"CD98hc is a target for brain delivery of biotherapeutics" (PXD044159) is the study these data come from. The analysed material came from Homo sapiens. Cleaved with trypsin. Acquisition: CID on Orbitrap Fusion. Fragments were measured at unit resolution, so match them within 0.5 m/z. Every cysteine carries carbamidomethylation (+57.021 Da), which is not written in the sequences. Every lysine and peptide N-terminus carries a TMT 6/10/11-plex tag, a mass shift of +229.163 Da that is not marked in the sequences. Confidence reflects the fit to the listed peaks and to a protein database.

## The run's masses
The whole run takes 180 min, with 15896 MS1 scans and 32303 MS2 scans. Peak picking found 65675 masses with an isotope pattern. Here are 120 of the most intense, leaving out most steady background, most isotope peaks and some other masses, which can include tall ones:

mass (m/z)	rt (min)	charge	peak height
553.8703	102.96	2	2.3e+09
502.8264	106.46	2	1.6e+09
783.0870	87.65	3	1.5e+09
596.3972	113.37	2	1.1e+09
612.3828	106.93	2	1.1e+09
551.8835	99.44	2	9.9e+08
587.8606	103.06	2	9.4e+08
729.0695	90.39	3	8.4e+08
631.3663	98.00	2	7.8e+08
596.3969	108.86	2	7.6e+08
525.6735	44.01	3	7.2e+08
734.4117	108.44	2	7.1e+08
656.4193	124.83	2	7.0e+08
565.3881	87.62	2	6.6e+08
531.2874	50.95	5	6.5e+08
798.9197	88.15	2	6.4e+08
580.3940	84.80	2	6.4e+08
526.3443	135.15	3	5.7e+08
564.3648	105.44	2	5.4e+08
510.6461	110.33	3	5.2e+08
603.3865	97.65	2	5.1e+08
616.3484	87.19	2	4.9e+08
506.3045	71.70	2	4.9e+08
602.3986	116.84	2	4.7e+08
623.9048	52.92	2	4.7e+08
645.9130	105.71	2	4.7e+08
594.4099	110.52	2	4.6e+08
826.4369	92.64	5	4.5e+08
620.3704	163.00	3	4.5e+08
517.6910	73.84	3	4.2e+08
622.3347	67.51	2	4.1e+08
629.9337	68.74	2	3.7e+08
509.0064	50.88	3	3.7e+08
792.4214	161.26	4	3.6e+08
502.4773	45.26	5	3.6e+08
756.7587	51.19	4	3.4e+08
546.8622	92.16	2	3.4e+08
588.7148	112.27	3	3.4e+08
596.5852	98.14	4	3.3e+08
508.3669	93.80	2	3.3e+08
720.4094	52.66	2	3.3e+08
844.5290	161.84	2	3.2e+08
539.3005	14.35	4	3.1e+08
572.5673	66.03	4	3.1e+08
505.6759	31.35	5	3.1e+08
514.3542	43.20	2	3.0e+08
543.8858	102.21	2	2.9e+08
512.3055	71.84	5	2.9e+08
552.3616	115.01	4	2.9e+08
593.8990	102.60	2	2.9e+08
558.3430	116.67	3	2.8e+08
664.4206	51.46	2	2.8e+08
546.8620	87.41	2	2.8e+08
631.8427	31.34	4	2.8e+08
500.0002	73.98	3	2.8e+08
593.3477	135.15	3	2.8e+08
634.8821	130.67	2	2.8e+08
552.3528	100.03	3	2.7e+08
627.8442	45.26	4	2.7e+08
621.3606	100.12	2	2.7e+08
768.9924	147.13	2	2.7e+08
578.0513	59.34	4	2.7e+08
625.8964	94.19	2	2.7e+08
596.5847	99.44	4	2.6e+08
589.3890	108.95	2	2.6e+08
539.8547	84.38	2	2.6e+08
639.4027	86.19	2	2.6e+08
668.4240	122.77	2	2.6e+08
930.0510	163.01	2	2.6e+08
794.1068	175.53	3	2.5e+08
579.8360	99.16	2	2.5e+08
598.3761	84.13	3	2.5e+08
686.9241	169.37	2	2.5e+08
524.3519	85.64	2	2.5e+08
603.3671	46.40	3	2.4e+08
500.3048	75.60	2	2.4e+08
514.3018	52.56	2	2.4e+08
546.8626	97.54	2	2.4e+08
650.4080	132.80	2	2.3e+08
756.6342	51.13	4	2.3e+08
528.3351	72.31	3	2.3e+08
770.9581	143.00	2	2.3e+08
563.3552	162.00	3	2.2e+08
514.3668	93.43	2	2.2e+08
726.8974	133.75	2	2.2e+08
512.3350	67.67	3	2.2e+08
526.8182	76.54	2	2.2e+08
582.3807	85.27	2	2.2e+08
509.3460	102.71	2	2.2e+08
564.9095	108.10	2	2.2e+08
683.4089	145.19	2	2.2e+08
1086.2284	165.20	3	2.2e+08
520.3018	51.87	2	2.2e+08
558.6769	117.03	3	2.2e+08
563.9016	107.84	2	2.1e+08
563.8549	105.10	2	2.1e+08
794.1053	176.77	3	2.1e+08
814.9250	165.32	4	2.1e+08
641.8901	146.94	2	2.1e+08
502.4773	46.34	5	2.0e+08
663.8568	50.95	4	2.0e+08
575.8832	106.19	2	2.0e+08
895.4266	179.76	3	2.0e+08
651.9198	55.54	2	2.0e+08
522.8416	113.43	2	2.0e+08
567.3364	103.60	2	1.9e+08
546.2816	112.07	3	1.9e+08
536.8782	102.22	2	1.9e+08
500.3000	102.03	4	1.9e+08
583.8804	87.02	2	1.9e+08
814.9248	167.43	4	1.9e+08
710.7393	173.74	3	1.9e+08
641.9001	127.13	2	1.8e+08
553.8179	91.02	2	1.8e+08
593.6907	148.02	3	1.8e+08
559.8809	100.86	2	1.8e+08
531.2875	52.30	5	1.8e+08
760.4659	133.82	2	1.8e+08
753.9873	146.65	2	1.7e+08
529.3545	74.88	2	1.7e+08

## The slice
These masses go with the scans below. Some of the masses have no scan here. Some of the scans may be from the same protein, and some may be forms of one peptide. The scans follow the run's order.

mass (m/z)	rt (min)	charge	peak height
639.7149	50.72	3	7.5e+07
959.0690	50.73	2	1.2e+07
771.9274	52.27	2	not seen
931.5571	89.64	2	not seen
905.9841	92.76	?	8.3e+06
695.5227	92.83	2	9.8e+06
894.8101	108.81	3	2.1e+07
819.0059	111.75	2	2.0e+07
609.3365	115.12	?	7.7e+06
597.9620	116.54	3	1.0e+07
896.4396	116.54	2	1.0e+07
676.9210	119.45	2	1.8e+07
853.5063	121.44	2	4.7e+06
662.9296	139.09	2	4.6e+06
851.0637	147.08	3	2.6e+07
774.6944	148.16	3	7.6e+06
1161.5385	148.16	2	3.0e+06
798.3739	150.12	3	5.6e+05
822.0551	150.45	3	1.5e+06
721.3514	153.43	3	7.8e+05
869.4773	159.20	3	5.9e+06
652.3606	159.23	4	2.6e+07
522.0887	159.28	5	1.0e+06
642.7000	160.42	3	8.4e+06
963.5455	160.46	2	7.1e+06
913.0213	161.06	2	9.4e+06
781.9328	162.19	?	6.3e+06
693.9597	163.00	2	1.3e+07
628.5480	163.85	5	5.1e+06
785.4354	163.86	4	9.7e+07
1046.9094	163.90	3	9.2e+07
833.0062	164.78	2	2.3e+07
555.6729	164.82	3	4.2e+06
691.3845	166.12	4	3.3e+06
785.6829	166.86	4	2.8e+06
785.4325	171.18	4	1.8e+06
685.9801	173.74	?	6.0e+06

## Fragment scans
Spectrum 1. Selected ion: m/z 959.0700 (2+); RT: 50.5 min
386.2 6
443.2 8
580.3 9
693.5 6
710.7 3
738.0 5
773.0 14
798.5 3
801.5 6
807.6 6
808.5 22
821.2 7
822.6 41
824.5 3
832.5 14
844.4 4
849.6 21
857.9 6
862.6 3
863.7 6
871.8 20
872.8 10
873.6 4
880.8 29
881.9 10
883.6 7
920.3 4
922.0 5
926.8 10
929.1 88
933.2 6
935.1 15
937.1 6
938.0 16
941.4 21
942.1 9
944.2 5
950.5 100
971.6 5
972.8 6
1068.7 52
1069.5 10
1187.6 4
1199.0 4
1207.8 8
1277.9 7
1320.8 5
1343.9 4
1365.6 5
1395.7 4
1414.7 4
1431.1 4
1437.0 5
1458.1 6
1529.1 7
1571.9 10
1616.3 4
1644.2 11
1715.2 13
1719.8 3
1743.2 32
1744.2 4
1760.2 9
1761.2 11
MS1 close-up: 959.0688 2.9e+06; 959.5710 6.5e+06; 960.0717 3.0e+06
Fragment annotation: b2 (386.2) | b3 (443.2) | b4 (580.3) | b5 (693.5) | y14^2+ (738.0) | b14^2+ (773.0) | y8 (801.5) | b15^2+ (822.6) | b6-NH3 (832.5) | b6 (849.6) | prec-H2O^2+ (950.5) | y10 (971.6) | y11 (1068.7) | y12-NH3 (1207.8) | y13-NH3 (1320.8) | b11 (1343.9) | b12 (1431.1) | y14-NH3 (1458.1) | y16-NH3 (1571.9) | b15 (1644.2) | b16 (1743.2) | b16 isotope (1744.2)
Assignment: VGGHLRPGIVQSGGVVR
P(correct): 0.99
Protein: Basement membrane-specific heparan sulfate proteoglycan core protein (HSPG2, P98160)

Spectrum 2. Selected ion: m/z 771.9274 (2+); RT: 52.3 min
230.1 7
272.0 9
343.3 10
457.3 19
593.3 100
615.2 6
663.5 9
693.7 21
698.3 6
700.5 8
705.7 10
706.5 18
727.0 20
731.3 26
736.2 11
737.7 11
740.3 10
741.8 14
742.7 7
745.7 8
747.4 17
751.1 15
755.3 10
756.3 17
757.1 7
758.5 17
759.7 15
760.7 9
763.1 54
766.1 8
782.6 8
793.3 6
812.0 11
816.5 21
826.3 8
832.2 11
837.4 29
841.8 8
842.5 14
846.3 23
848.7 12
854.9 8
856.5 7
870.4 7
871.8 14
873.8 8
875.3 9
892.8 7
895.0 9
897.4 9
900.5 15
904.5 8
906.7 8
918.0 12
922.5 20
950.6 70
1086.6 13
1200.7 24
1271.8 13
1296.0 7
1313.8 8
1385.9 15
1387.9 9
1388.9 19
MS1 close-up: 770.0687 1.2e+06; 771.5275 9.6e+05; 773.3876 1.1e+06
Fragment annotation: b1 (343.3) | b2 (457.3) | y5 (593.3) | b4 (700.5) | y6 (706.5) | prec-H2O^2+ (763.1) | b5 (837.4) | y8 (900.5) | b6 (950.6) | y9 (1086.6) | y10 (1200.7) | b9 (1271.8)
Assignment: LNWGHIPSHPR
P(correct): 0.99
Protein: Basement membrane-specific heparan sulfate proteoglycan core protein (HSPG2, P98160)

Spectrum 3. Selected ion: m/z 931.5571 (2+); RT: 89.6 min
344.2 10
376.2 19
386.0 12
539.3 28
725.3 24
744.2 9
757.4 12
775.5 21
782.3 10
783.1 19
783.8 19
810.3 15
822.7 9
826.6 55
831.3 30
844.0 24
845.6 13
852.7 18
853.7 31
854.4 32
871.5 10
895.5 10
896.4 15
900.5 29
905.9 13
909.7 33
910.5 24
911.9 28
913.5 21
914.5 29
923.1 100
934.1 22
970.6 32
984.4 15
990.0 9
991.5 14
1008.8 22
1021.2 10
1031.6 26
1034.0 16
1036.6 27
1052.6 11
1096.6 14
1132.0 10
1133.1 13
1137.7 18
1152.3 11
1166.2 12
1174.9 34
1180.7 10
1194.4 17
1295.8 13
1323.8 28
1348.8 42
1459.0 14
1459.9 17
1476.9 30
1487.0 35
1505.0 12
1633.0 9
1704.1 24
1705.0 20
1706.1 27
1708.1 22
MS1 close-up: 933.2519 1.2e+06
Fragment annotation: y1 (376.2) | y2 (539.3) | y3 (725.3) | b5 (810.3) | y4 (826.6) | b7 (1036.6) | y6 (1052.6) | b8 (1137.7) | b9 (1323.8) | y9 (1348.8) | y10-H2O or a10 (1459.0) | y10-NH3 (1459.9) | y10 (1476.9) | b10 (1487.0)
Assignment: RQPQAIITWYK
P(correct): 0.99
Protein: Basement membrane-specific heparan sulfate proteoglycan core protein (HSPG2, P98160)

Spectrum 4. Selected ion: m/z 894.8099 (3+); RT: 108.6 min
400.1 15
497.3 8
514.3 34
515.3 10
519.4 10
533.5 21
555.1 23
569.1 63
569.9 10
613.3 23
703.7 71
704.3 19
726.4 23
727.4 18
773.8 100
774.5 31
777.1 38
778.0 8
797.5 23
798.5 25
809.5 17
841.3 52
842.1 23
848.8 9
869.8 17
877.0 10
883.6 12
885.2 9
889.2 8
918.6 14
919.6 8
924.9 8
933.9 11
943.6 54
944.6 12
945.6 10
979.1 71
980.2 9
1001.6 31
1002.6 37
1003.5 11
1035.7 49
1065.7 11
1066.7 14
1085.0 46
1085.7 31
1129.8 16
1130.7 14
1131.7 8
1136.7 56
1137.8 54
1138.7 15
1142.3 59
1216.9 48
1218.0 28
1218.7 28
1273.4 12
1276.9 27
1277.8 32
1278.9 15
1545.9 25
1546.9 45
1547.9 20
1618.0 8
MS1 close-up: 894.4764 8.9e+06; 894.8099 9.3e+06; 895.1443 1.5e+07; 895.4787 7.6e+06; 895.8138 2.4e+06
Fragment annotation: y4-NH3 (497.3) | y4 (514.3) | y4 isotope (515.3) | b7^2+ (533.5) | b8^2+ (569.1) | y5 (613.3) | b11^2+ (703.7) | y6 (726.4) | y14^2+ (773.8) | b12^2+ (777.1) | y7 (797.5) | y15^2+ (809.5) | b13^2+ (841.3) | prec-H2O^3+ (889.2) | b6 (918.6) | b6 isotope (919.6) | b15^2+ (943.6) | b16^2+ (979.1) | y9 (1001.6) | b17^2+ (1035.7) | b7 (1065.7) | b18^2+ (1085.0) | b8 (1136.7) | b19^2+ (1142.3) | y11 (1277.8) | y11 isotope (1278.9) | y14 (1546.9) | y14 isotope (1547.9) | y15 (1618.0)
Assignment: HLISTHFAPGDFQ(+0.98)GFALVNPQR
P(correct): 0.80
Protein: Basement membrane-specific heparan sulfate proteoglycan core protein (HSPG2, P98160), if the peptide is right

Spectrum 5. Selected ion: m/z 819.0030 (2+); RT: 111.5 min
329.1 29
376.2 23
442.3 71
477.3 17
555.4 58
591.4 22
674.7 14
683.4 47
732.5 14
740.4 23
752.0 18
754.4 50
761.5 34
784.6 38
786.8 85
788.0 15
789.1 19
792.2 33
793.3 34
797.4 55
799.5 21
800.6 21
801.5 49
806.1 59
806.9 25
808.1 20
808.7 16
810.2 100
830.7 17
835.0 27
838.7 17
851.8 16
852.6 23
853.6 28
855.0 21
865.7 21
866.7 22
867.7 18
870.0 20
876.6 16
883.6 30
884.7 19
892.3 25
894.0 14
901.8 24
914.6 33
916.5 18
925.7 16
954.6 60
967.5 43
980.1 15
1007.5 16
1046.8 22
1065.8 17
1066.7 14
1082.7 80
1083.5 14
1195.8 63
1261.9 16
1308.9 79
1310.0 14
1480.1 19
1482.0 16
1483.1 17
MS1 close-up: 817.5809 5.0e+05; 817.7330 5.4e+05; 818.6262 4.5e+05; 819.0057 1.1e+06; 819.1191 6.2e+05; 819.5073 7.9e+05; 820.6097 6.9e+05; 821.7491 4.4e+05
Fragment annotation: b1 (329.1) | y1 (376.2) | b2 (442.3) | y2 (477.3) | b3 (555.4) | y3 (591.4) | b4 (683.4) | y4 (754.4) | b5 (784.6) | prec-H2O^2+ (810.2) | y5 (853.6) | b6-H2O (865.7) | b6-NH3 (866.7) | b6 (883.6) | b6 isotope (884.7) | y6 (954.6) | b7 (1046.8) | y7 (1082.7) | y7 isotope (1083.5) | y8 (1195.8) | b9 (1261.9) | y9 (1308.9) | y9 isotope (1310.0)
Assignment: VLIQTVYNTK
P(correct): 0.99
Protein: Basement membrane-specific heparan sulfate proteoglycan core protein (HSPG2, P98160)

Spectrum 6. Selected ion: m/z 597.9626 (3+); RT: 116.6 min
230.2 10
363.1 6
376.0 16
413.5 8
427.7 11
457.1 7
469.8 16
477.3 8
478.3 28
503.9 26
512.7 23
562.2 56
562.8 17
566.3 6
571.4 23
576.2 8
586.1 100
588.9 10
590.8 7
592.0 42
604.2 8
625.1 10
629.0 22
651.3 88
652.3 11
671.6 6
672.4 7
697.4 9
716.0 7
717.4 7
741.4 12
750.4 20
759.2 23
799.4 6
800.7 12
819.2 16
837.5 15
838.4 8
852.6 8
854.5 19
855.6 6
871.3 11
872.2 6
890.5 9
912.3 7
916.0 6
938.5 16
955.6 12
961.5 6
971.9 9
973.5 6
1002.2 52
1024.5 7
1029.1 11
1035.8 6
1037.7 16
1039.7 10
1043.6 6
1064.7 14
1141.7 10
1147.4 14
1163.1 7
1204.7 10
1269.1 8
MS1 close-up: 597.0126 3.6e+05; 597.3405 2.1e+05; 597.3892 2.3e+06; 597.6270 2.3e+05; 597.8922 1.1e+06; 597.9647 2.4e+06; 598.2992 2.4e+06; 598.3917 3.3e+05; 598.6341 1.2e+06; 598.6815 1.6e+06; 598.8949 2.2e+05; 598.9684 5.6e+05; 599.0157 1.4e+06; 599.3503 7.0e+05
Fragment annotation: y6^2+ (376.0) | b6^2+ (478.3) | b8-H2O^2+ (562.2) | b8^2+ (571.4) | prec-H2O^3+ (592.0) | y5 (651.3) | y5 isotope (652.3) | b4 (741.4) | y6 (750.4) | b11^2+ (759.2) | y7 (837.5) | y7 isotope (838.4) | b5 (854.5) | b5 isotope (855.6) | y8 (938.5) | b6 (955.6) | b7-H2O (1024.5) | b8 (1141.7)
Assignment: FCFGITSVCQSTR
P(correct): 0.99
Protein: Basement membrane-specific heparan sulfate proteoglycan core protein (HSPG2, P98160)

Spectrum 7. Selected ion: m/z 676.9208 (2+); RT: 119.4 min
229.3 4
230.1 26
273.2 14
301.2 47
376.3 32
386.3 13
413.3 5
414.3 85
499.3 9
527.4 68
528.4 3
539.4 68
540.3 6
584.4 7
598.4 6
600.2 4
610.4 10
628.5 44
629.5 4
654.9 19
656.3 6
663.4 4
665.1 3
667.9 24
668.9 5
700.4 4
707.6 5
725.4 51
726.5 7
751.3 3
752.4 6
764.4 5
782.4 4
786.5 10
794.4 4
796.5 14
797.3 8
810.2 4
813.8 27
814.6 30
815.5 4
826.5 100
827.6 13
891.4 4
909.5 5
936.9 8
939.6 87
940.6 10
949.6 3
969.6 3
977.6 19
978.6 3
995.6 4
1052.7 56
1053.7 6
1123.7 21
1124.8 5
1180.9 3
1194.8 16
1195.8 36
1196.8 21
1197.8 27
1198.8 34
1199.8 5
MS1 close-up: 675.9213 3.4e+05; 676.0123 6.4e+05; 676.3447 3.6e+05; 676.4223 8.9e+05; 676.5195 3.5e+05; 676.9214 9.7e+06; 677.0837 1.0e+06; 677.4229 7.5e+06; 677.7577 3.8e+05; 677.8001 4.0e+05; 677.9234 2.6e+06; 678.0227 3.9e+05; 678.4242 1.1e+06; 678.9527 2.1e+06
Compared with scan 3, the neutral mass is about 509.27 Da lighter. The peaks in common include that scan's y1, y2, y3, y4 and y6. Moved by the same mass: scan 3's b5 to 301.2 (b1 here), b7 to 527.4 (b3 here), b8 to 628.5 (b4 here), b9 to 814.6 (b5 here), b10 to 977.6 (b6 here).
Fragment annotation: a1 (273.2) | b1 (301.2) | y1 (376.3) | a2 (386.3) | b2 (414.3) | a3 (499.3) | b3 (527.4) | b3 isotope (528.4) | y2 (539.4) | y2 isotope (540.3) | b4-H2O (610.4) | b4 (628.5) | b4 isotope (629.5) | prec-H2O^2+ (667.9) | y3 (725.4) | y3 isotope (726.5) | a5 (786.5) | b5-H2O (796.5) | b5-H2O isotope (797.3) | b5 (814.6) | b5 isotope (815.5) | y4 (826.5) | y4 isotope (827.6) | y5 (939.6) | y5 isotope (940.6) | a6 (949.6) | b6 (977.6) | b6 isotope (978.6) | y6 (1052.7) | y6 isotope (1053.7)
Assignment: AIITWYK
P(correct): 0.99
Protein: Basement membrane-specific heparan sulfate proteoglycan core protein (HSPG2, P98160)

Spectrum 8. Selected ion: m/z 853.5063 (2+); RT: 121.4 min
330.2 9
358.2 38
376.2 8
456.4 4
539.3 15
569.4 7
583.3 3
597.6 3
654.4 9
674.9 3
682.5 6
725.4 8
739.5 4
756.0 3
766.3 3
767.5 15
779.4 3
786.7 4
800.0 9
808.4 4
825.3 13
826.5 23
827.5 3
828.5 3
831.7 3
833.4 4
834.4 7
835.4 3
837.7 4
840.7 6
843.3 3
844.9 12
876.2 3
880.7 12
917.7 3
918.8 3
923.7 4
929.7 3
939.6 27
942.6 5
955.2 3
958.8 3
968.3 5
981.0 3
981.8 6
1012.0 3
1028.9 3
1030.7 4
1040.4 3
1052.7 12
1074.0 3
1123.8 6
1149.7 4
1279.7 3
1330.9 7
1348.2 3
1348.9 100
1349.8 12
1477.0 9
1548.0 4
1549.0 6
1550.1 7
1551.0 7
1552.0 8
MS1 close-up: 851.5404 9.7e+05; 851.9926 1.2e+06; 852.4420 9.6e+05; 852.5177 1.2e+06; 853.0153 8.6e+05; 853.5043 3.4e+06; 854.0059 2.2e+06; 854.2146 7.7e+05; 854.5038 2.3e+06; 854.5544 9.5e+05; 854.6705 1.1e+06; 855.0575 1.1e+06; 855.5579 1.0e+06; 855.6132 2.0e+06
Against scan 3, this peptide measures about 156.10 Da lighter. Shared peaks include that scan's y1, y2, y3, y4, y6 and y9. Moved by the same mass: scan 3's b5 to 654.4 (b4 here), b7 to 880.7 (b6 here), b8 to 981.8 (b7 here).
Fragment annotation: a1 (330.2) | b1 (358.2) | y1 (376.2) | y2 (539.3) | b3 (583.3) | b4 (654.4) | y9^2+ (674.9) | y3 (725.4) | a5 (739.5) | b5 (767.5) | y4-H2O (808.4) | y4 (826.5) | y4 isotope (827.5) | b6 (880.7) | y5 (939.6) | b7 (981.8) | y6 (1052.7) | y7 (1123.8) | b8-H2O (1149.7) | y9 (1348.9) | y9 isotope (1349.8)
Assignment: QPQAIITWYK
P(correct): 0.99
Protein: Basement membrane-specific heparan sulfate proteoglycan core protein (HSPG2, P98160)

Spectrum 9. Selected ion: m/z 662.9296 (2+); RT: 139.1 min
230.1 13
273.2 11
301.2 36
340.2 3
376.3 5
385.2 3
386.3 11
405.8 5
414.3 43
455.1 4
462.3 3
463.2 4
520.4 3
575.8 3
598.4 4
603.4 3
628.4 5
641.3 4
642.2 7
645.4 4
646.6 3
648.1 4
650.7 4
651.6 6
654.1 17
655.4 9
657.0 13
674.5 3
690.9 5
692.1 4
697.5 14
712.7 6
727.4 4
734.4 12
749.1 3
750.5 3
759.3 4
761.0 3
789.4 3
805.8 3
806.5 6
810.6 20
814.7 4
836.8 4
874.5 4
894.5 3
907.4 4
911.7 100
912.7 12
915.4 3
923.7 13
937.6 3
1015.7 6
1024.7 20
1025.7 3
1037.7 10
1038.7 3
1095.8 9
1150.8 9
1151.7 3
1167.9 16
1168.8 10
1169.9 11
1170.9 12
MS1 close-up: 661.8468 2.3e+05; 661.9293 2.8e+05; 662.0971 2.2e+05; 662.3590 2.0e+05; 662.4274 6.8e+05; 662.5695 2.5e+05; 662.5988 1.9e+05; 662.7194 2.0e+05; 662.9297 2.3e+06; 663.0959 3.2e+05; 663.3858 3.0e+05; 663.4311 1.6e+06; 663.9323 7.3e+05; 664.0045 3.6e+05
Fragment annotation: a1 (273.2) | b1 (301.2) | y3-NH3 (385.2) | a2 (386.3) | b2 (414.3) | b4 (598.4) | y5 (628.4) | prec-H2O^2+ (654.1) | b5 (697.5) | b6 (810.6) | y7 (814.7) | y8-NH3 (894.5) | y8 (911.7) | y8 isotope (912.7) | b7 (923.7) | y9 (1024.7) | y9 isotope (1025.7) | b8 (1037.7) | b8 isotope (1038.7) | b9 (1150.8) | b9 isotope (1151.7)
Assignment: ALPSVLINIR
P(correct): 0.99
Protein: Basement membrane-specific heparan sulfate proteoglycan core protein (HSPG2, P98160)

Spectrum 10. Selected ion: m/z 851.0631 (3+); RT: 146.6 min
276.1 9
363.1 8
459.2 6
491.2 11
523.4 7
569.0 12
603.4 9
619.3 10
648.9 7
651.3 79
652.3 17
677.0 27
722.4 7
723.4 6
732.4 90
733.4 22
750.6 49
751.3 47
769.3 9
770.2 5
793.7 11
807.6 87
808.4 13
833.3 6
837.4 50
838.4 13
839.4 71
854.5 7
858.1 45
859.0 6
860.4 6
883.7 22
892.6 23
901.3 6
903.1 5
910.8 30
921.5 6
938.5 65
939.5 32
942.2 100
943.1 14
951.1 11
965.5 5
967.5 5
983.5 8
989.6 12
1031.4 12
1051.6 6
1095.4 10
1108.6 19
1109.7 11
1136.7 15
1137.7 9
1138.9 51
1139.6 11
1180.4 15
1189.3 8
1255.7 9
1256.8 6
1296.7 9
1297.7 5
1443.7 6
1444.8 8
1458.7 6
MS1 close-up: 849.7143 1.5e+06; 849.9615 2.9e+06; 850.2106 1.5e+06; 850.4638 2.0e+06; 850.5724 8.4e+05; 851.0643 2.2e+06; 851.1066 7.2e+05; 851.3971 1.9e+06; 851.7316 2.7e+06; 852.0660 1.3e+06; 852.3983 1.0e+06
Compared with scan 6, the neutral mass is about 759.30 Da heavier. Shared peaks include that scan's y5, y6, y7 and y8. Shifted by that mass, divided by the ion's charge: that scan's b6^2+ to 858.1 (b13^2+ here), b8^2+ to 951.1 (b15^2+ here), b11^2+ to 1138.9 (b18^2+ here).
Fragment annotation: y2 (276.1) | y3 (363.1) | b3 (459.2) | y4 (491.2) | b8^2+ (569.0) | b4 (619.3) | b9^2+ (648.9) | y5 (651.3) | y5 isotope (652.3) | b10^2+ (722.4) | b5 (732.4) | b5 isotope (733.4) | y6 (750.6) | b11^2+ (751.3) | b12^2+ (807.6) | y7 (837.4) | y7 isotope (838.4) | b13^2+ (858.1) | b14-H2O^2+ (892.6) | y15^2+ (910.8) | y8-NH3 (921.5) | y8 (938.5) | y8 isotope (939.5) | b15-H2O^2+ (942.2) | b15^2+ (951.1) | b7 (989.6) | b16^2+ (1031.4) | y9 (1051.6) | b17^2+ (1095.4) | y10 (1108.6) | y10 isotope (1109.7) | b8 (1136.7) | b8 isotope (1137.7) | b18^2+ (1138.9) | b19^2+ (1189.3) | y11 (1255.7) | y11 isotope (1256.8) | b9 (1296.7) | b9 isotope (1297.7) | b10 (1443.7)
Assignment: SAACLPCFCFGITSVCQSTR
P(correct): 0.99
Protein: Basement membrane-specific heparan sulfate proteoglycan core protein (HSPG2, P98160)

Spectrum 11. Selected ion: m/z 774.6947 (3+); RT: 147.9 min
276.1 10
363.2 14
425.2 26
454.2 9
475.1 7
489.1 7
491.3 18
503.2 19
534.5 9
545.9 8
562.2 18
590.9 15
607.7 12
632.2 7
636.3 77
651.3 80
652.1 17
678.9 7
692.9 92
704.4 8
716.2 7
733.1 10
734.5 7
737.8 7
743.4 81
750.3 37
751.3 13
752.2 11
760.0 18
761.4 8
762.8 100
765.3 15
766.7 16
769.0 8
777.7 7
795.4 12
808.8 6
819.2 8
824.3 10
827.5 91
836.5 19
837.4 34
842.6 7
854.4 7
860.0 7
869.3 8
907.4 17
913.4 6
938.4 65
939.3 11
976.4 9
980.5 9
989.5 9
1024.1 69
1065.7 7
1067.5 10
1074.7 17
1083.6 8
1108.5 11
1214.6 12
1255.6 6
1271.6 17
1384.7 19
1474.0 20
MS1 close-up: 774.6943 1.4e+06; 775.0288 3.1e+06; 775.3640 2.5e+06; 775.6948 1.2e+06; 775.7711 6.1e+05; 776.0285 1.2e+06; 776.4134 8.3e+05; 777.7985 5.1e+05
Against scan 10, the neutral mass is about 229.11 Da lighter. Recurring here: that scan's y3, y4, y5, y6, y7, y8, y10 and y11. Shifted by that mass, divided by the ion's charge: scan 10's b5 to 503.2 (b2 here), b8 to 907.4 (b5 here), b8^2+ to 454.2 (b5^2+ here), b9 to 1067.5 (b6 here), b10 to 1214.6 (b7 here).
Fragment annotation: y2 (276.1) | y3 (363.2) | b5^2+ (454.2) | a2 (475.1) | y4 (491.3) | b2 (503.2) | y10-H2O^2+ (545.9) | b8^2+ (636.3) | y5 (651.3) | y5 isotope (652.1) | b9^2+ (692.9) | b10-H2O^2+ (734.5) | b10^2+ (743.4) | y6 (750.3) | y6 isotope (751.3) | prec-H2O^3+ (769.0) | b11-H2O^2+ (777.7) | b12-H2O^2+ (827.5) | b12^2+ (836.5) | y7 (837.4) | b5 (907.4) | y8 (938.4) | y8 isotope (939.3) | b14^2+ (980.5) | b15^2+ (1024.1) | b6 (1067.5) | b16^2+ (1074.7) | y10 (1108.5) | b7 (1214.6) | y11 (1255.6) | b8 (1271.6) | b9 (1384.7)
Assignment: CLPCFCFGITSVCQSTR
P(correct): 0.99
Protein: Basement membrane-specific heparan sulfate proteoglycan core protein (HSPG2, P98160)

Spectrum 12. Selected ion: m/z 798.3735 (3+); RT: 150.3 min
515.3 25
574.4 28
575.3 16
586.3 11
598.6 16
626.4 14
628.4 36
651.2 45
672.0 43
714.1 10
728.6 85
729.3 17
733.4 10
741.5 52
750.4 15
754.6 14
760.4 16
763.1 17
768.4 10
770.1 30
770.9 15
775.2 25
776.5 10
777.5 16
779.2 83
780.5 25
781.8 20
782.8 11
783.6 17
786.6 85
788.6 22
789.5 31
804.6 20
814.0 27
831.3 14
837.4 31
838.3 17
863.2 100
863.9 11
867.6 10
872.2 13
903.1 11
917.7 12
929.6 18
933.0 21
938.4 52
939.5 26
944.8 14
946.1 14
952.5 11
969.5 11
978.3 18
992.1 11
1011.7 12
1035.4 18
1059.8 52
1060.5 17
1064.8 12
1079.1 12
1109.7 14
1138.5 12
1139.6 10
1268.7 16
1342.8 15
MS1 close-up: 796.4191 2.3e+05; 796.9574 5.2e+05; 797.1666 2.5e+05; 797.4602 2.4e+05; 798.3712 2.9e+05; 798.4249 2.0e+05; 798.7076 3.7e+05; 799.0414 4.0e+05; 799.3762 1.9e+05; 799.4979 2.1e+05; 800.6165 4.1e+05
Against scan 11, the neutral mass is about 71.04 Da heavier. The peaks in common include that scan's y5, y6, y7 and y8. Shifted by that mass, divided by the ion's charge: scan 11's b2 to 574.4 (b3 here), b5 to 978.3 (b6 here), b6 to 1138.5 (b7 here), b8 to 1342.8 (b9 here), b8^2+ to 672.0 (b9^2+ here).
Fragment annotation: b3 (574.4) | y11^2+ (628.4) | y5 (651.2) | b9^2+ (672.0) | b10^2+ (728.6) | y6 (750.4) | b11^2+ (779.2) | y13^2+ (781.8) | b5 (831.3) | y7 (837.4) | y7 isotope (838.3) | b13-H2O^2+ (863.2) | b13^2+ (872.2) | y8 (938.4) | y8 isotope (939.5) | b6 (978.3) | b16^2+ (1059.8) | b7 (1138.5) | b7 isotope (1139.6) | b9 (1342.8)
Assignment: ACLPCFCFGITSVCQSTR
P(correct): 0.90
Protein: Basement membrane-specific heparan sulfate proteoglycan core protein (HSPG2, P98160)

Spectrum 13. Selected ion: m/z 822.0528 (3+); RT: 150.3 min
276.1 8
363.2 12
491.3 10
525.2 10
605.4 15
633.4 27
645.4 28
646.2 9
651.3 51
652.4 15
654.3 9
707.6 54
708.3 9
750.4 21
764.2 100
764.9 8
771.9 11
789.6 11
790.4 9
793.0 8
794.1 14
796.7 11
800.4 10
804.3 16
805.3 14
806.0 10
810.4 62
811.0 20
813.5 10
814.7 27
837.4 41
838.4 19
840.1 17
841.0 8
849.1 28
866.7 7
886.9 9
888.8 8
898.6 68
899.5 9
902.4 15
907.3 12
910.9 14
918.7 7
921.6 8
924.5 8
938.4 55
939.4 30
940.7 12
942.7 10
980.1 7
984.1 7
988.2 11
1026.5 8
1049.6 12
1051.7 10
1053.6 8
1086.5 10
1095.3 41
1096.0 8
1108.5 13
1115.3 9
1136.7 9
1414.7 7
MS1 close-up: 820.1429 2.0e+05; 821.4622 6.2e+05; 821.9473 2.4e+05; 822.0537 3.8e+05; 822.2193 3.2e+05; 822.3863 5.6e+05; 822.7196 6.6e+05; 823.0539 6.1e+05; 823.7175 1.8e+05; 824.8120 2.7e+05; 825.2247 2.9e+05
Against scan 12, this peptide measures about 71.04 Da heavier. The peaks in common include that scan's y5, y6, y7 and y8. Shifted by that mass, divided by the ion's charge: that scan's b3 to 645.4 (b4 here), b5 to 902.4 (b6 here), b6 to 1049.6 (b7 here), b9^2+ to 707.6 (b10^2+ here), b10^2+ to 764.2 (b11^2+ here).
Fragment annotation: y2 (276.1) | y3 (363.2) | y4 (491.3) | b4 (645.4) | y5 (651.3) | y5 isotope (652.4) | b10^2+ (707.6) | y12^2+ (708.3) | y6 (750.4) | b11^2+ (764.2) | b12^2+ (814.7) | y7 (837.4) | y7 isotope (838.4) | b13-H2O^2+ (849.1) | b14-H2O^2+ (898.6) | b6 (902.4) | y15^2+ (910.9) | y8 (938.4) | y8 isotope (939.4) | b7 (1049.6) | b16^2+ (1051.7) | b17^2+ (1095.3) | y10 (1108.5) | b18-H2O^2+ (1136.7)
Assignment: AACLPCFCFGITSVCQSTR
P(correct): 0.99
Protein: Basement membrane-specific heparan sulfate proteoglycan core protein (HSPG2, P98160)

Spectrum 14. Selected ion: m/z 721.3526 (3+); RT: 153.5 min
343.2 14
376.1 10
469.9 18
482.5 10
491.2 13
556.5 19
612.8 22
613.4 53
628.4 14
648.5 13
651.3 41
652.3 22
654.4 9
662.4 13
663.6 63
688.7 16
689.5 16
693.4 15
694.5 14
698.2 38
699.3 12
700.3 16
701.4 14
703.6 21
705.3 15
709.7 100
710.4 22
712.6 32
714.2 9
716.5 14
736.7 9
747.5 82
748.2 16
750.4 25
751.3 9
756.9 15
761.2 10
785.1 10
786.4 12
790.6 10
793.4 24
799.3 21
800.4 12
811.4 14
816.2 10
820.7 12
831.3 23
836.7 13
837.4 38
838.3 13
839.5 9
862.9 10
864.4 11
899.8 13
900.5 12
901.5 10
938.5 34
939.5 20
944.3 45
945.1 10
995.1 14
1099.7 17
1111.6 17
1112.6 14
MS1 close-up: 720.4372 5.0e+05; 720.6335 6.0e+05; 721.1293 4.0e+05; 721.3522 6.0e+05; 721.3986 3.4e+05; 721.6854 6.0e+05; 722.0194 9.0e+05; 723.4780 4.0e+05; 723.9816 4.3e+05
Relative to scan 11, this peptide measures about 160.03 Da lighter. Shared peaks include that scan's y4, y5, y6, y7 and y8. Shifted by that mass, divided by the ion's charge: scan 11's b8 to 1111.6 (b7 here), b9^2+ to 612.8 (b8^2+ here), b10^2+ to 663.6 (b9^2+ here), b14^2+ to 900.5 (b13^2+ here), b15^2+ to 944.3 (b14^2+ here).
Fragment annotation: y8^2+ (469.9) | y4 (491.2) | b8^2+ (612.8) | y11^2+ (628.4) | y5 (651.3) | y5 isotope (652.3) | b9^2+ (663.6) | b10-H2O^2+ (698.2) | b4 or b11-H2O^2+ (747.5) | y6 (750.4) | y6 isotope (751.3) | b12^2+ (836.7) | y7 (837.4) | y7 isotope (838.3) | b13^2+ (900.5) | y8 (938.5) | y8 isotope (939.5) | b14^2+ (944.3) | b7 (1111.6) | b7 isotope (1112.6)
Assignment: LPCFCFGITSVCQSTR
P(correct): 0.99
Protein: Basement membrane-specific heparan sulfate proteoglycan core protein (HSPG2, P98160)

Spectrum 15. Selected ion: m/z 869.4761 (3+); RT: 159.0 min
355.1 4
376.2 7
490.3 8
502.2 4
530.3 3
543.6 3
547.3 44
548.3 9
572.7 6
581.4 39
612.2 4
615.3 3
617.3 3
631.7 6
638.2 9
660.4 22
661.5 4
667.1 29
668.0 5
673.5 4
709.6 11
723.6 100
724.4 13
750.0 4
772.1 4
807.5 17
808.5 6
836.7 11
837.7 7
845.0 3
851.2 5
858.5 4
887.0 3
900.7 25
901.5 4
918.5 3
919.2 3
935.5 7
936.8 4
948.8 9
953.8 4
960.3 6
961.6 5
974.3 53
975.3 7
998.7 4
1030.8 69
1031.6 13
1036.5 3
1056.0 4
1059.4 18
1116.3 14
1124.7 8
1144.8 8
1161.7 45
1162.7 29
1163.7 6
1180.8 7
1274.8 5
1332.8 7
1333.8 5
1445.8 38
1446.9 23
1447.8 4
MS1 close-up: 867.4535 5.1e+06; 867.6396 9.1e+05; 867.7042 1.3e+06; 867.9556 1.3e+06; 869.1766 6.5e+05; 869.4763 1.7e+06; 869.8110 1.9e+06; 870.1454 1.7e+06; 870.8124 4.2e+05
Fragment annotation: y1 (376.2) | y3-NH3 (530.3) | y3 (547.3) | y3 isotope (548.3) | y8^2+ (581.4) | y9^2+ (638.2) | y4 (660.4) | y4 isotope (661.5) | b9^2+ (667.1) | b10^2+ (723.6) | b11^2+ (772.1) | y5 (807.5) | y5 isotope (808.5) | b12^2+ (836.7) | b13^2+ (900.7) | y6-NH3 (918.5) | y6 (935.5) | b14^2+ (974.3) | b15^2+ (1030.8) | y16^2+ or b16^2+ (1059.4) | b17^2+ (1116.3) | y8 (1161.7) | y8 isotope (1162.7) | y9 (1274.8) | b9 (1332.8) | b9 isotope (1333.8) | b10 (1445.8) | b10 isotope (1446.9)
Assignment: FLVHDSFWALPEQFLGNK
P(correct): 0.99
Protein: Basement membrane-specific heparan sulfate proteoglycan core protein (HSPG2, P98160)

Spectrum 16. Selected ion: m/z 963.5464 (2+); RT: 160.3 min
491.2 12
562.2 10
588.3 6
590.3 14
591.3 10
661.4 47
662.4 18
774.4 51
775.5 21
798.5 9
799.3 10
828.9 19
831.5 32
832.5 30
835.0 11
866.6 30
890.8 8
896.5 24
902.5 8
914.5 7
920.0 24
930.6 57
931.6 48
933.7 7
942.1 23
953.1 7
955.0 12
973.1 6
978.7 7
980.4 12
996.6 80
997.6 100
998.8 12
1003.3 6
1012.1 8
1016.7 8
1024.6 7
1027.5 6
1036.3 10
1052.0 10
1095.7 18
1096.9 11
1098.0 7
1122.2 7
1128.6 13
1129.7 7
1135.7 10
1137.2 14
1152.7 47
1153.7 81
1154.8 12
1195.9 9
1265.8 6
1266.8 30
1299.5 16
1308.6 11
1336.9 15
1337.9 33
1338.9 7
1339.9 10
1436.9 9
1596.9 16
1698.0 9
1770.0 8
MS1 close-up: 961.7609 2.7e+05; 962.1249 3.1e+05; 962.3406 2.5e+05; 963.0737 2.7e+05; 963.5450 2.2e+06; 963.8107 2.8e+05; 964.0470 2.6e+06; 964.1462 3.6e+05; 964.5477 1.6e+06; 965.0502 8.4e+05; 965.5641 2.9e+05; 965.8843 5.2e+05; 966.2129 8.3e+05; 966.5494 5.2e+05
Fragment annotation: b2 (491.2) | a3 (562.2) | y4 (588.3) | b3 (590.3) | b4 (661.4) | b4 isotope (662.4) | b5 (774.4) | b5 isotope (775.5) | y6 (798.5) | b6 (831.5) | b7 (930.6) | y8-H2O (978.7) | y8 (996.6) | y9 (1095.7) | y9 isotope (1096.9) | b9 (1128.6) | b9 isotope (1129.7) | y10-NH3 (1135.7) | y10 (1152.7) | y11 (1265.8) | y12 (1336.9)
Assignment: TCVAIGVPTPIINWR
P(correct): 0.99
Protein: Basement membrane-specific heparan sulfate proteoglycan core protein (HSPG2, P98160)

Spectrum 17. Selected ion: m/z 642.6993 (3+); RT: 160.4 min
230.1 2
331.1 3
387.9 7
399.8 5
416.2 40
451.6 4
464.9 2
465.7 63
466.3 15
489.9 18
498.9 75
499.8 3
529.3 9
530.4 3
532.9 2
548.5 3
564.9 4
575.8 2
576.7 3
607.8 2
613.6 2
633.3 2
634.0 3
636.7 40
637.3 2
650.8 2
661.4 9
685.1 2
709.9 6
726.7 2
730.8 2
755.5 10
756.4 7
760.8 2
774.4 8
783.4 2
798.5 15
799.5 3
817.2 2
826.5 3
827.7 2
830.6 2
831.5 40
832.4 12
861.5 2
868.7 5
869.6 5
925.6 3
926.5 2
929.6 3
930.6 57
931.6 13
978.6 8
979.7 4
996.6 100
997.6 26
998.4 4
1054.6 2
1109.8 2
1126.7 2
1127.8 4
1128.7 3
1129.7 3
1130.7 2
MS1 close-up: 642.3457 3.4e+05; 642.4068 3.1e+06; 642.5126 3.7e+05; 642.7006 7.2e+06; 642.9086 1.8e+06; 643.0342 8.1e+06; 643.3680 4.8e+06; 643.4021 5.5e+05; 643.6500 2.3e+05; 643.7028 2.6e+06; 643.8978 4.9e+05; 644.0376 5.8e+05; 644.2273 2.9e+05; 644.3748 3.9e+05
Same neutral mass as scan 16, at another charge and at about the same time. Shared peaks include scan 16's b4, b5, b6, b7, b9, y6 and y8.
Fragment annotation: y6^2+ (399.8) | b6^2+ (416.2) | b7^2+ (465.7) | y8-H2O^2+ (489.9) | y8^2+ (498.9) | y9^2+ (548.5) | b9^2+ (564.9) | prec-H2O^3+ (636.7) | b4 (661.4) | b5 (774.4) | b13^2+ (783.4) | y6 (798.5) | y6 isotope (799.5) | b6 (831.5) | b6 isotope (832.4) | b7 (930.6) | b7 isotope (931.6) | y8-H2O (978.6) | y8-H2O isotope (979.7) | y8 (996.6) | y8 isotope (997.6) | b9 (1128.7)
Assignment: TCVAIGVPTPIINWR
P(correct): 0.90
Protein: Basement membrane-specific heparan sulfate proteoglycan core protein (HSPG2, P98160)

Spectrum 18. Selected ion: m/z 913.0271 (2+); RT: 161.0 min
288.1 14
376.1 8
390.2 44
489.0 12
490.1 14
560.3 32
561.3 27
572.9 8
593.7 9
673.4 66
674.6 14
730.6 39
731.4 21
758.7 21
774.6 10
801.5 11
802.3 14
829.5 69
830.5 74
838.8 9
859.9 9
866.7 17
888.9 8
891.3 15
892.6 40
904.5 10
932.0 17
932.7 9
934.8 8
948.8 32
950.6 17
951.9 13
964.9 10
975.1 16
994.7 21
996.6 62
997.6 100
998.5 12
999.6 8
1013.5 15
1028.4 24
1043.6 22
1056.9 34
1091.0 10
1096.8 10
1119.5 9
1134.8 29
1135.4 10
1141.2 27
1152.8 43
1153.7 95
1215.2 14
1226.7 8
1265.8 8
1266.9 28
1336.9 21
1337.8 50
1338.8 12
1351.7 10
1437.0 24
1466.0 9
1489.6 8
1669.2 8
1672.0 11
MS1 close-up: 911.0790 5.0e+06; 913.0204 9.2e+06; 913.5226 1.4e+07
Fragment annotation: b1 (390.2) | b3 (560.3) | b4 (673.4) | b5 (730.6) | b5 isotope (731.4) | a6 (801.5) | b6 (829.5) | y8 (996.6) | y10-H2O (1134.8) | y10 (1152.8) | y11 (1265.8) | y12 (1336.9)
Assignment: CVAIGVPTPIINWR
P(correct): 0.50
Protein: Basement membrane-specific heparan sulfate proteoglycan core protein (HSPG2, P98160), if the peptide is right

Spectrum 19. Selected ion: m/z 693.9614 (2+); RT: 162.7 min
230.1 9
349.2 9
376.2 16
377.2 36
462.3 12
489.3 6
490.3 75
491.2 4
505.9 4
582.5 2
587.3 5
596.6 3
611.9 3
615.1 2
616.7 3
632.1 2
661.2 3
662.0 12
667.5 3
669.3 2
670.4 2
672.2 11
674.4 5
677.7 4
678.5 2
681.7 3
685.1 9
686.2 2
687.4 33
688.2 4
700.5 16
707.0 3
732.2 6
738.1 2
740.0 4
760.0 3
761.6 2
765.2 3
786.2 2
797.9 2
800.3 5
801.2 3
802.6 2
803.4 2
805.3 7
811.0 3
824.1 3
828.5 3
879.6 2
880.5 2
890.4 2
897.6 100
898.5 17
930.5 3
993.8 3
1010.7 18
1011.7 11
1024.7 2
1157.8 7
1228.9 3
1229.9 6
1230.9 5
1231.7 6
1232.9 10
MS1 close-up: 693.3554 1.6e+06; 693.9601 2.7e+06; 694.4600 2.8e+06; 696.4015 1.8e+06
Fragment annotation: a1 (349.2) | y1 (376.2) | b1 (377.2) | a2 (462.3) | y2 (489.3) | b2 (490.3) | b2 isotope (491.2) | y7^2+ (505.9) | b3 (587.3) | y4-NH3 (670.4) | prec-H2O^2+ (685.1) | y4 (687.4) | y4 isotope (688.2) | b4 (700.5) | y6-H2O (879.6) | y6 (897.6) | y7 (1010.7)
Assignment: FLPLPTIK
P(correct): 0.99
Protein: Basement membrane-specific heparan sulfate proteoglycan core protein (HSPG2, P98160)

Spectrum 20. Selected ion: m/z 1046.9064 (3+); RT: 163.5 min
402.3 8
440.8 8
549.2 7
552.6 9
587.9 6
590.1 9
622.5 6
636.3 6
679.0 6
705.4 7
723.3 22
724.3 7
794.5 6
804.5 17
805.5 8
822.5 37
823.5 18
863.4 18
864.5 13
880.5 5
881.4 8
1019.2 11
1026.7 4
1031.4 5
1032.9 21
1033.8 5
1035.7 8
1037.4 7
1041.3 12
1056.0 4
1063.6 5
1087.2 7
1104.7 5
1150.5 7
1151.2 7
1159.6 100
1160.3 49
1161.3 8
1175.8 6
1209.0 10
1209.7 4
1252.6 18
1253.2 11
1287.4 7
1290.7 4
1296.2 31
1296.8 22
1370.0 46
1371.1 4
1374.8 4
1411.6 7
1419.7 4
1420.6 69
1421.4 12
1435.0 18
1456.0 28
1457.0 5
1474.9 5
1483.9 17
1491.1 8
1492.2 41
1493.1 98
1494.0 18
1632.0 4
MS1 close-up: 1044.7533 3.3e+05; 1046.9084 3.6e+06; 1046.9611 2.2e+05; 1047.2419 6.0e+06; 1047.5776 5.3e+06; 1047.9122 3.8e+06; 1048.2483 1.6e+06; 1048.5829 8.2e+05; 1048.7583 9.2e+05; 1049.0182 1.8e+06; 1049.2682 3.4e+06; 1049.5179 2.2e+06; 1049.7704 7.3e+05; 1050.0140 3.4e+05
Fragment annotation: b2 (402.3) | y8^2+ (440.8) | b3 (549.2) | b9^2+ (552.6) | y11^2+ (590.1) | b4 (636.3) | b5-H2O (705.4) | b5 (723.3) | b5 isotope (724.3) | a6 (794.5) | b6 (822.5) | b6 isotope (823.5) | y8-NH3 (863.4) | y8 (880.5) | prec-H2O^3+ (1041.3) | y23^2+ (1159.6) | y24^2+ (1209.0) | y25^2+ (1252.6) | y26^2+ (1296.2) | b12 (1374.8) | y28^2+ (1419.7) | y13 (1420.6) | b15 (1632.0)
Assignment: ATFSSVPLAASISAVSLEVAQPGPSNRPR
P(correct): 0.90
Protein: Basement membrane-specific heparan sulfate proteoglycan core protein (HSPG2, P98160)

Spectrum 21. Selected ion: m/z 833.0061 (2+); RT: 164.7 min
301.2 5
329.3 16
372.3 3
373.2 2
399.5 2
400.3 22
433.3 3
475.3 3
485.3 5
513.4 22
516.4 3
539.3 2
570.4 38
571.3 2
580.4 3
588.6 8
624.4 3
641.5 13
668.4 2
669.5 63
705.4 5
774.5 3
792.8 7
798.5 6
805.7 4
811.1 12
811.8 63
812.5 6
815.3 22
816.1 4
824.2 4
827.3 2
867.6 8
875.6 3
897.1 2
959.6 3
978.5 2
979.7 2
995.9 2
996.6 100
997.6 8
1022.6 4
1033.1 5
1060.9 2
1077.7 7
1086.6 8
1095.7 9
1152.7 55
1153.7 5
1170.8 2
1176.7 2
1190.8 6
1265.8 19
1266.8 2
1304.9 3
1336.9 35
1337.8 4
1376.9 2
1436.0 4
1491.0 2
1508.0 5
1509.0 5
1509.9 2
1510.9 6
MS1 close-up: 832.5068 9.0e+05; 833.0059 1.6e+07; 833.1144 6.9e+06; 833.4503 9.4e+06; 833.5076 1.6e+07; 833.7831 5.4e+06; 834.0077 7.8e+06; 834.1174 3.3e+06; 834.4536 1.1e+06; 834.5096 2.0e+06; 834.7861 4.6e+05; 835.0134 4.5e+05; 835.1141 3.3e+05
Against scan 17, this peptide measures about 261.08 Da lighter. Shared peaks include scan 17's y6 and y8. Moved by the same mass: that scan's b4 to 400.3 (b2 here), b5 to 513.4 (b3 here), b6 to 570.4 (b4 here), b7 to 669.5 (b5 here), b9 to 867.6 (b7 here).
Fragment annotation: a1 (301.2) | b1 (329.3) | a2 (372.3) | b2 (400.3) | y3 (475.3) | b3 (513.4) | b4 (570.4) | a5 (641.5) | b5 (669.5) | y6 (798.5) | prec-H2O^2+ (824.2) | b7 (867.6) | y8-H2O (978.5) | y8 (996.6) | y8 isotope (997.6) | y9 (1095.7) | y10 (1152.7) | y10 isotope (1153.7) | b10 (1190.8) | y11 (1265.8) | y11 isotope (1266.8) | b11 (1304.9) | y12 (1336.9) | y12 isotope (1337.8) | b12 (1491.0)
Assignment: VAIGVPTPIINWR
P(correct): 0.99
Protein: Basement membrane-specific heparan sulfate proteoglycan core protein (HSPG2, P98160)

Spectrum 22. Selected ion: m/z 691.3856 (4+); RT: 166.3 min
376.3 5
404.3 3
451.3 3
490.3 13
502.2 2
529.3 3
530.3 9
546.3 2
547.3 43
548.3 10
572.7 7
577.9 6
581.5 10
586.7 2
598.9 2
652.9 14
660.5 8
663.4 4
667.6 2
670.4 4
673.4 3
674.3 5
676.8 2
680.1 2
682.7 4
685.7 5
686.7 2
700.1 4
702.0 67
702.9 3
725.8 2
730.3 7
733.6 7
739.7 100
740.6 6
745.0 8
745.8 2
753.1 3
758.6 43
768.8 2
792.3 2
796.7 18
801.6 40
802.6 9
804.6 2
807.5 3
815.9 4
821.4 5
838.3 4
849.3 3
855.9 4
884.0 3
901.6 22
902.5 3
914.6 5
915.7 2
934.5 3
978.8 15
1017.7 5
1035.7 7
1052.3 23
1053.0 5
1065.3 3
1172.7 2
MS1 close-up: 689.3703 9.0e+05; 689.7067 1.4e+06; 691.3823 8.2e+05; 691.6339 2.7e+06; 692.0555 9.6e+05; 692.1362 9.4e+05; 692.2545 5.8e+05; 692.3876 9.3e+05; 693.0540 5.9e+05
Relative to scan 15, the neutral mass is about 156.11 Da heavier. Recurring here: that scan's y1, y3, y4, y5 and y8^2+. Shifted by that mass, divided by the ion's charge: that scan's b9^2+ to 745.0 (b10^2+ here), b10^2+ to 801.6 (b11^2+ here), b12^2+ to 914.6 (b13^2+ here), b13^2+ to 978.8 (b14^2+ here), b14^2+ to 1052.3 (b15^2+ here).
Fragment annotation: y1 (376.3) | y2 (490.3) | y3-NH3 (530.3) | y3 (547.3) | y3 isotope (548.3) | y8^2+ (581.5) | b14^3+ (652.9) | y4 (660.5) | b15^3+ (702.0) | b16^3+ (739.7) | b10^2+ (745.0) | b17^3+ (758.6) | b18^3+ (796.7) | b11^2+ (801.6) | y5 (807.5) | b13^2+ (914.6) | b14^2+ (978.8) | b15^2+ (1052.3)
Assignment: RFLVHDSFWALPEQFLGNK
P(correct): 0.99
Protein: Basement membrane-specific heparan sulfate proteoglycan core protein (HSPG2, P98160)

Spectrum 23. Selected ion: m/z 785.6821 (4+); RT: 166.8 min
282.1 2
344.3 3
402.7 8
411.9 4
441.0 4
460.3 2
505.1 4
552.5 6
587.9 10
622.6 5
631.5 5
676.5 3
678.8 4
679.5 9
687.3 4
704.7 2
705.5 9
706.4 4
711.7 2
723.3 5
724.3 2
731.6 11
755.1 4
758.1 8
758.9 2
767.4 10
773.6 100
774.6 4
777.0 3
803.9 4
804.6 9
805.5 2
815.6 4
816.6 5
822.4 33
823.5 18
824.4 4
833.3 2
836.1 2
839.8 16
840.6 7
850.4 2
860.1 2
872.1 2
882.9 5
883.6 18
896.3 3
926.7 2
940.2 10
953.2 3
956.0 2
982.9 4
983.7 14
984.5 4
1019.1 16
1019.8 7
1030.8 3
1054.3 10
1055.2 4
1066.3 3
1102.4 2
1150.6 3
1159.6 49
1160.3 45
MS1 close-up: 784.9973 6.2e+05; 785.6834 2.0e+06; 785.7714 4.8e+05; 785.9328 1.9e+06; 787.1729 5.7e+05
Fragment annotation: b10^2+ (587.9) | b5-H2O (705.5) | b5-H2O isotope (706.4) | b5 (723.3) | b5 isotope (724.3) | b13^2+ (731.6) | y14^2+ (755.1) | y23^3+ (773.6) | y15^2+ (804.6) | b15^2+ (816.6) | b6 (822.4) | b6 isotope (823.5) | y16^2+ (839.8) | b16^2+ (860.1) | y17^2+ (883.6) | y18^2+ (940.2) | y19^2+ (983.7) | y20^2+ (1019.1) | y21^2+ (1054.3) | b20^2+ (1066.3) | y23^2+ (1159.6)
Assignment: ATFSSVPLAASISAVSLEVAQ(+0.98)PGPSNRPR
P(correct): 0.45
Lower-ranked matches: ATFSSVPLAASISAVSLEVAQPGPSN(+0.98)RPR, probability 0.40
The doubt is over which residue is modified.
Protein: Basement membrane-specific heparan sulfate proteoglycan core protein (HSPG2, P98160)

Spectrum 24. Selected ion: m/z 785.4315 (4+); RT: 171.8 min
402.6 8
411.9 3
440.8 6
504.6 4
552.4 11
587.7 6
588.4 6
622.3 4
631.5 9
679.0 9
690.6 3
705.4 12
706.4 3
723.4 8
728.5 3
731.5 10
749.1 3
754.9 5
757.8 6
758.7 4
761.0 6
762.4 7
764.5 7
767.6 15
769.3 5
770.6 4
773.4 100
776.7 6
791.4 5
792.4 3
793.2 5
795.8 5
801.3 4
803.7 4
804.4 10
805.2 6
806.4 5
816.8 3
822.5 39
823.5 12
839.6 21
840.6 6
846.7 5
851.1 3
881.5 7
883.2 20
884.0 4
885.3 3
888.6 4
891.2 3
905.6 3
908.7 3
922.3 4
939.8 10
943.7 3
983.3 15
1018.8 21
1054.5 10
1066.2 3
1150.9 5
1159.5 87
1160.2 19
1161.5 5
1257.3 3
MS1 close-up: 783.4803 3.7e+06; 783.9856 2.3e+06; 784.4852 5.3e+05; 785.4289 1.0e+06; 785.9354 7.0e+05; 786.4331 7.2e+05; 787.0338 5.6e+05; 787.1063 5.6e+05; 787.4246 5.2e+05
Same neutral mass as scan 20, in a different charge state, but 8 min later. The peaks in common include scan 20's b5, b6, b9^2+ and y23^2+.
Fragment annotation: b9^2+ (552.4) | b11^2+ (631.5) | b5-H2O (705.4) | b5-H2O isotope (706.4) | b5 (723.4) | b13^2+ (731.5) | y23^3+ (773.4) | b6-H2O or y15^2+ (804.4) | b6 (822.5) | b6 isotope (823.5) | y16^2+ (839.6) | y17^2+ (883.2) | y18^2+ (939.8) | y19^2+ (983.3) | y20^2+ (1018.8) | y21^2+ (1054.5) | b20^2+ (1066.2) | y23^2+ (1159.5)
Assignment: ATFSSVPLAASISAVSLEVAQPGPSNRPR
P(correct): 0.90
Protein: Basement membrane-specific heparan sulfate proteoglycan core protein (HSPG2, P98160)

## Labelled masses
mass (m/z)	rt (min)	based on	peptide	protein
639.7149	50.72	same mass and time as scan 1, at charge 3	VGGHLRPGIVQSGGVVR	HSPG2
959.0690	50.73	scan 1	VGGHLRPGIVQSGGVVR	HSPG2
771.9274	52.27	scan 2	LNWGHIPSHPR	HSPG2
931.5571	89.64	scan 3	RQPQAIITWYK	HSPG2
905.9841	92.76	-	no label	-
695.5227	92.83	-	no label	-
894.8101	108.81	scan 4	HLISTHFAPGDFQ(+0.98)GFALVNPQR (uncertain)	HSPG2, if the peptide is right
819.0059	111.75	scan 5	VLIQTVYNTK	HSPG2
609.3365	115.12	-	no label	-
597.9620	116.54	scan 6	FCFGITSVCQSTR	HSPG2
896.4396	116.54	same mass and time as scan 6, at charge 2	FCFGITSVCQSTR	HSPG2
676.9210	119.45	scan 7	AIITWYK	HSPG2
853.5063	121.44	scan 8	QPQAIITWYK	HSPG2
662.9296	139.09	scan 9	ALPSVLINIR	HSPG2
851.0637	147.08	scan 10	SAACLPCFCFGITSVCQSTR	HSPG2
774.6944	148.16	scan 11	CLPCFCFGITSVCQSTR	HSPG2
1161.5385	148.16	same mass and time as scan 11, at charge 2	CLPCFCFGITSVCQSTR	HSPG2
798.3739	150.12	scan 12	ACLPCFCFGITSVCQSTR	HSPG2
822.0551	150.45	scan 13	AACLPCFCFGITSVCQSTR	HSPG2
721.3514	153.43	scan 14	LPCFCFGITSVCQSTR	HSPG2
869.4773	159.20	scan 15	FLVHDSFWALPEQFLGNK	HSPG2
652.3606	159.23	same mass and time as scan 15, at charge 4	FLVHDSFWALPEQFLGNK	HSPG2
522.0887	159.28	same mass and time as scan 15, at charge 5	FLVHDSFWALPEQFLGNK	HSPG2
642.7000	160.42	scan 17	TCVAIGVPTPIINWR	HSPG2
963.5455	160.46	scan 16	TCVAIGVPTPIINWR	HSPG2
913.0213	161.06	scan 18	CVAIGVPTPIINWR (only a guess)	HSPG2, if the peptide is right
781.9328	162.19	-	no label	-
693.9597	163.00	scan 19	FLPLPTIK	HSPG2
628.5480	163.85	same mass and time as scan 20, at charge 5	ATFSSVPLAASISAVSLEVAQPGPSNRPR	HSPG2
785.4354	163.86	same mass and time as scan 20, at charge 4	ATFSSVPLAASISAVSLEVAQPGPSNRPR	HSPG2
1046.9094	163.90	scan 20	ATFSSVPLAASISAVSLEVAQPGPSNRPR	HSPG2
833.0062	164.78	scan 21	VAIGVPTPIINWR	HSPG2
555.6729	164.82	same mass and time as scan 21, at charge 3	VAIGVPTPIINWR	HSPG2
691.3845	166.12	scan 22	RFLVHDSFWALPEQFLGNK	HSPG2
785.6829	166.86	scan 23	ATFSSVPLAASISAVSLEVAQ(+0.98)PGPSNRPR (site uncertain)	HSPG2
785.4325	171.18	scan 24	ATFSSVPLAASISAVSLEVAQPGPSNRPR	HSPG2
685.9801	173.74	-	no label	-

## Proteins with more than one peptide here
- Scans 1, 2, 3, 5, 6, 7, 8, 9, 10, 11, 12, 13, 14, 15, 16, 17, 19, 20, 21, 22, 23 and 24: 19 peptides of Basement membrane-specific heparan sulfate proteoglycan core protein (HSPG2, P98160). These scans cover residues 427-452, 515-534, 588-606, 692-701, 1495-1523, 2655-2665, 3485-3494, 3525-3541 and 3673-3680 of its 4391 residues. Scans 4 and 18 may belong here too.